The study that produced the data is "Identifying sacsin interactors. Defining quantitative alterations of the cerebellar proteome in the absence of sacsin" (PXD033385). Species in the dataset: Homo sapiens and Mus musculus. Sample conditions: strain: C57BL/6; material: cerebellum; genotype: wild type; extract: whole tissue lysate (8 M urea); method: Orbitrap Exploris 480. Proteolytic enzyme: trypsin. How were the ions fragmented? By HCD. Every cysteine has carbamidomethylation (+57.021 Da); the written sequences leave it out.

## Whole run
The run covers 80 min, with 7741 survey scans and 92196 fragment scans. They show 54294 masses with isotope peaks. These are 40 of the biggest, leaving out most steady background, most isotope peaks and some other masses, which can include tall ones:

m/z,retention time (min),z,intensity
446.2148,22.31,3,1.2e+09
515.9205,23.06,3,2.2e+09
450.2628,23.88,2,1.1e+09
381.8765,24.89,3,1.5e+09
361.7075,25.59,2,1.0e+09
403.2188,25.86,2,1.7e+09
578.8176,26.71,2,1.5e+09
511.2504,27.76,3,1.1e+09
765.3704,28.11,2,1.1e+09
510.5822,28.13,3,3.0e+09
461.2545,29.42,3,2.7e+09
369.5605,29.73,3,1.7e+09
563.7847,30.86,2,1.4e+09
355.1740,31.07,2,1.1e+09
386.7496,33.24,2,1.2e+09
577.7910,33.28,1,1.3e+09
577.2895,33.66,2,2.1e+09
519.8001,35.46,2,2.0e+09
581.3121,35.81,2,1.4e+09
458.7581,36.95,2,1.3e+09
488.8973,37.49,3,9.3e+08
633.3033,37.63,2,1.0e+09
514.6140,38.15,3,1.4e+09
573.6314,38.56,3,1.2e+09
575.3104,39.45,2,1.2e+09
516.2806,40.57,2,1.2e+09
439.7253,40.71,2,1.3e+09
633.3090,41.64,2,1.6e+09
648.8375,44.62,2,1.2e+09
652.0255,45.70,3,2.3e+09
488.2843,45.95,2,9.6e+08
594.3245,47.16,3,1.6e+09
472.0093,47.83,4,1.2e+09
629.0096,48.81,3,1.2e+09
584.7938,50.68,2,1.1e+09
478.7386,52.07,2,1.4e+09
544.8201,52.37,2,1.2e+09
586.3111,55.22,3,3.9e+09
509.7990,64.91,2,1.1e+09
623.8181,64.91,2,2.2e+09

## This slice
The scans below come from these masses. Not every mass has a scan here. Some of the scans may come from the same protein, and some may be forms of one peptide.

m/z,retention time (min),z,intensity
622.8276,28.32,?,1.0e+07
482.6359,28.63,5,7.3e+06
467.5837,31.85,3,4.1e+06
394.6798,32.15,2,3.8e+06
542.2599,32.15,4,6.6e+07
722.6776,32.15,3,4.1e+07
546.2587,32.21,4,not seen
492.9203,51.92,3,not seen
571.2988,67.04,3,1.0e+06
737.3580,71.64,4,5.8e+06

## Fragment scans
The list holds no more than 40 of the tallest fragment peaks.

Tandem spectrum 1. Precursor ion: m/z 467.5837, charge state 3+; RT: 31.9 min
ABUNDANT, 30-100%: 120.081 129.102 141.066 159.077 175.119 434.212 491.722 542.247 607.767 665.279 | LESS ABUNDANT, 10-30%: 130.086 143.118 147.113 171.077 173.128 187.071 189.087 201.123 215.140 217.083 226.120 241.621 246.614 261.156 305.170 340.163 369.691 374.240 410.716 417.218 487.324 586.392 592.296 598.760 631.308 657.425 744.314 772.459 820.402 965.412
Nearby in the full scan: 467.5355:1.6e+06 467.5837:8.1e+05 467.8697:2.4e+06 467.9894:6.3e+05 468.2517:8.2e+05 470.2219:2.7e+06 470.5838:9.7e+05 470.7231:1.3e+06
Call: PGANSTTDAVLLNK (confidence 0.99)
Fragment ions: y1-H2O 129.10; y1-NH3 130.09; y1 147.11; b3 226.12; y2 261.16; b4 340.16; y3 374.24; y4 487.32; y5 586.39; y6 657.43; b8 744.31; y7 772.46

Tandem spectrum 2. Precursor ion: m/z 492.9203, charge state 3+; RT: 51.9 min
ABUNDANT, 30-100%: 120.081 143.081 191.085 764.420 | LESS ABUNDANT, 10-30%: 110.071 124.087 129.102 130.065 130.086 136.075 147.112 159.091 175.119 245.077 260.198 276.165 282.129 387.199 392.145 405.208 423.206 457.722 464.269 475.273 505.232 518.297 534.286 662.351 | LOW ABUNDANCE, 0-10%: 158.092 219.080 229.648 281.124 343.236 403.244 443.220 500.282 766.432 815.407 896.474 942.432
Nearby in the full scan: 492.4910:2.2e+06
Call: VRFMQQ[Ammonia-loss]WLETR (confidence 0.60) / VRFMQ[Ammonia-loss]QWLETR (confidence 0.05)
These differ only in where the modification sits.
Fragment ions, taking the likeliest candidate: b2-NH3^2+ 120.08; y1-NH3 158.09; W immonium 159.09; y1 175.12; y2 276.17; b6^2+ 387.20; b3 403.24; y3 405.21; y4-H2O 500.28; y4 518.30; b4 534.29; b5 662.35; y6 815.41; b7-NH3 942.43

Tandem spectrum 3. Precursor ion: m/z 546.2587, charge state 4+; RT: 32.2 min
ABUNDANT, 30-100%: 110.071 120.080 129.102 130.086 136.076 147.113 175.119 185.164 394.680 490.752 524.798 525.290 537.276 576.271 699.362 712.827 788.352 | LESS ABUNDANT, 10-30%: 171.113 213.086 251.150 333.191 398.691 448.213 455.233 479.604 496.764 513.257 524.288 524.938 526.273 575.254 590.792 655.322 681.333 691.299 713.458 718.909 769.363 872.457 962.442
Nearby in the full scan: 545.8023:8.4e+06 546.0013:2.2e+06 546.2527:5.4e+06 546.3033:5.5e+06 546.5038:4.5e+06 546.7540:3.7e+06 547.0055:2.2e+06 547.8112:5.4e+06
Call: HLATGH[Oxidation]YLAAEVDPDQDASR (confidence 0.65)
Fragment ions: H immonium 110.07; Y immonium 136.08; y1 175.12; internal-DP 213.09; b2 251.15; y3 333.19; y7^2+ 394.68; b7^2+ 398.69; y4 448.21; b8^2+ 455.23; b9^2+ 490.75; b10^2+ 526.27; y5 576.27; b11^2+ 590.79; y6 691.30; y7 788.35

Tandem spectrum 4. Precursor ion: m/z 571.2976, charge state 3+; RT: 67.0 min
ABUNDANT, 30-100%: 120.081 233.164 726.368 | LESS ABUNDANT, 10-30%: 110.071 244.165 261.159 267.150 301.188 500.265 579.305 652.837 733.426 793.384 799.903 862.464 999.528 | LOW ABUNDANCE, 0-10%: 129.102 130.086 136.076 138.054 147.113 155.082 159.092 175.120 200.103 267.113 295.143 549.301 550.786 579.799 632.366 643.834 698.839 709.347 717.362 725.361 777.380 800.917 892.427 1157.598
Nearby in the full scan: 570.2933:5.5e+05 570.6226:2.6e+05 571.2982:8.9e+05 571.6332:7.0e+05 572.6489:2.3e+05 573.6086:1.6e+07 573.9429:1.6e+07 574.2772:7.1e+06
Call: IFFFGTHETAFLGPK (confidence 0.99)
Fragment ions: H immonium 110.07; F immonium 120.08; y1-H2O 129.10; y1-NH3 130.09; y1 147.11; internal-GP 155.08; a2 233.16; y2 244.17; b2 261.16; internal-FF-CO 267.15; internal-FF 295.14; y3 301.19; y9^2+ 500.27; y10^2+ 550.79; y11^2+ 579.31; y6 632.37; y12-H2O^2+ 643.83; y12^2+ 652.84; y13-H2O^2+ 717.36; y13^2+ 726.37; y7 733.43; y14^2+ 799.90; y8 862.46; y9 999.53; y11 1157.60

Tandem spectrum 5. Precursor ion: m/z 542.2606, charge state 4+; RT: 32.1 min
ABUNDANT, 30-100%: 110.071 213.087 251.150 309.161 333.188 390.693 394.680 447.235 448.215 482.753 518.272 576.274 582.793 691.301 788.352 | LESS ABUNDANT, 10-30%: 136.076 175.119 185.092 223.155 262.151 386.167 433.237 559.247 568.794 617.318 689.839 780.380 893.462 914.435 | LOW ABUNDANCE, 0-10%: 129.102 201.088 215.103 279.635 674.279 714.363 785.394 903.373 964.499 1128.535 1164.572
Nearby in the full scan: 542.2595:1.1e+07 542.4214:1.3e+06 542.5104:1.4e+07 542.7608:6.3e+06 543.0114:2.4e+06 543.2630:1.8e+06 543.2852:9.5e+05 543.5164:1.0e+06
Call: HLATGHYLAAEVDPDQDASR (confidence 0.99)
Fragment ions: H immonium 110.07; Y immonium 136.08; y1 175.12; internal-DP-CO 185.09; internal-AE 201.09; internal-DP 213.09; internal-VD 215.10; a2 223.16; b2 251.15; y2 262.15; y5-H2O^2+ 279.64; b6^2+ 309.16; y3 333.19; y7-NH3^2+ 386.17; b7^2+ 390.69; y7^2+ 394.68; b8^2+ 447.24; y4 448.22; b9^2+ 482.75; b10^2+ 518.27; y5-NH3 559.25; y5 576.27; b11^2+ 582.79; b6 617.32; y6-NH3 674.28; b13^2+ 689.84; y6 691.30; b7 780.38; y7 788.35; b8 893.46; y8 903.37; b9 964.50; b11 1164.57

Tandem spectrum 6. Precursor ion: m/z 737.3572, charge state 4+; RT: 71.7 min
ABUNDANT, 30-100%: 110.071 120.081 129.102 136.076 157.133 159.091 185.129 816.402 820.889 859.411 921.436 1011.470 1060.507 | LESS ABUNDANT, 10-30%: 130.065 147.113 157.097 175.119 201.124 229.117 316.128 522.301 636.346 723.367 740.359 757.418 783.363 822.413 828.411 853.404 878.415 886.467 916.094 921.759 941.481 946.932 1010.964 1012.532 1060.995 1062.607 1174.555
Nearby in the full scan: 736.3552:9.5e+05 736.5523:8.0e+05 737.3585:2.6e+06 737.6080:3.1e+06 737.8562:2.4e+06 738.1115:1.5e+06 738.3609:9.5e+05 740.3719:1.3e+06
Call: ALWEVEVVQHDPCRGGAGYWNSLFR (confidence 0.99)
Fragment ions: H immonium 110.07; F immonium 120.08; Y immonium 136.08; a2 157.13; W immonium 159.09; y1 175.12; b2 185.13; internal-SL 201.12; internal-EV 229.12; internal-WE 316.13; y4 522.30; y5 636.35; y19^3+ 740.36; y20^3+ 783.36; y21^3+ 816.40; y14^2+ 820.89; y6 822.41; y22^3+ 859.41; y15^2+ 878.42; y23^3+ 921.44; y16^2+ 946.93; y17^2+ 1010.96; y17^2+ isotope 1011.47; y18^2+ 1060.51; y20^2+ 1174.56

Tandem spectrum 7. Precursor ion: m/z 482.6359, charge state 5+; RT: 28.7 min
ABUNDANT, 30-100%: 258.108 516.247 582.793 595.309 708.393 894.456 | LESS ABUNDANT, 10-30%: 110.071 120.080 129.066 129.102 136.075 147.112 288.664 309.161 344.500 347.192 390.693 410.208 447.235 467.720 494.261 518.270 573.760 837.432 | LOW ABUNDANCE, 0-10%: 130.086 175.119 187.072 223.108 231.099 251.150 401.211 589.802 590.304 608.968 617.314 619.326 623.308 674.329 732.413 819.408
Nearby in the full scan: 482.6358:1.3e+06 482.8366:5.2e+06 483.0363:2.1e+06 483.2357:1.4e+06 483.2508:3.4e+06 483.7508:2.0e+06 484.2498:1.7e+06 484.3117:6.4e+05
Relative to scan 5, this peptide measures about 243.13 Da heavier. Shared peaks include scan 5's b2, b6, b6^2+, b7^2+, b8^2+, b10^2+, b11^2+ and y1. Shifted by that mass, divided by the ion's charge: that scan's y5 to 819.41 (y7 here), y7^2+ to 516.25 (y9^2+ here).
Call: HLATGHYLAAEVDPDQDASRSR (confidence 0.99)
Fragment ions: H immonium 110.07; Y immonium 136.08; y1 175.12; internal-DA 187.07; b2 251.15; y5^2+ 288.66; b6^2+ 309.16; y9^3+ 344.50; b7^2+ 390.69; y7^2+ 410.21; b8^2+ 447.24; y8^2+ 467.72; y9^2+ 516.25; b10^2+ 518.27; y10^2+ 573.76; b11^2+ 582.79; b6 617.31; y7 819.41

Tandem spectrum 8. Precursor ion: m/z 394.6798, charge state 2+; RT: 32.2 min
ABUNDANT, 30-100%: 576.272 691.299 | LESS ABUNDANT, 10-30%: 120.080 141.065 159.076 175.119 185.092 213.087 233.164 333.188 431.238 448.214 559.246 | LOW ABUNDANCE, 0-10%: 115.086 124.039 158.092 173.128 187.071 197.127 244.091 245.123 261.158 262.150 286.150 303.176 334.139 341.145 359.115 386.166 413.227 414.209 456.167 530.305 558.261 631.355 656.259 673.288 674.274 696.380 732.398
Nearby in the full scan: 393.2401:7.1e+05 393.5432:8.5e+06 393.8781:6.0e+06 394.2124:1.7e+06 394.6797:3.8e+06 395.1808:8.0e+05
Against scan 5, this peptide measures about 1377.67 Da lighter. The two peak together, so the shorter may have broken off the longer in the ion source. The peaks in common include that scan's y1, y2, y3, y4, y5 and y6.
Call: PDQDASR (confidence 0.99)
Fragment ions: internal-AS-H2O 141.07; y1-NH3 158.09; internal-AS 159.08; y1 175.12; a2 185.09; internal-DA 187.07; b2 213.09; internal-DQ 244.09; y2-NH3 245.12; y2 262.15; y3 333.19; b3 341.15; p-NH3^2+ 386.17; y4 448.21; b4 456.17; y5-H2O 558.26; y5-NH3 559.25; y5 576.27; y6-H2O 673.29; y6-NH3 674.27; y6 691.30

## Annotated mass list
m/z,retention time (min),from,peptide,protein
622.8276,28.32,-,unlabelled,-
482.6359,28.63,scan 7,HLATGHYLAAEVDPDQDASRSR,a variant or close relative of Itpr1
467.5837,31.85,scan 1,PGANSTTDAVLLNK,Itpr1
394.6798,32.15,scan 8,PDQDASR,Itpr1
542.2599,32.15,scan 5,HLATGHYLAAEVDPDQDASR,a variant or close relative of Itpr1
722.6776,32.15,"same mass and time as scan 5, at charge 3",HLATGHYLAAEVDPDQDASR,a variant or close relative of Itpr1
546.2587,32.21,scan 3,HLATGH[Oxidation]YLAAEVDPDQDASR (uncertain),"a variant or close relative of Itpr1, if the peptide is right"
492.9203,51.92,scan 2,VRFMQQ[Ammonia-loss]WLETR (uncertain),"Acyp1, if the peptide is right"
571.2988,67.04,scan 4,IFFFGTHETAFLGPK,Psip1 (or a close relative)
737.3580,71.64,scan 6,ALWEVEVVQHDPCRGGAGYWNSLFR,Itpr1

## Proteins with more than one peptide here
- Scans 1, 5, 6, 7 and 8: 5 peptides of Inositol 1,4,5-trisphosphate-gated calcium channel ITPR1 (Itpr1, P11881) or of its close relatives. Scan 3 may belong here too.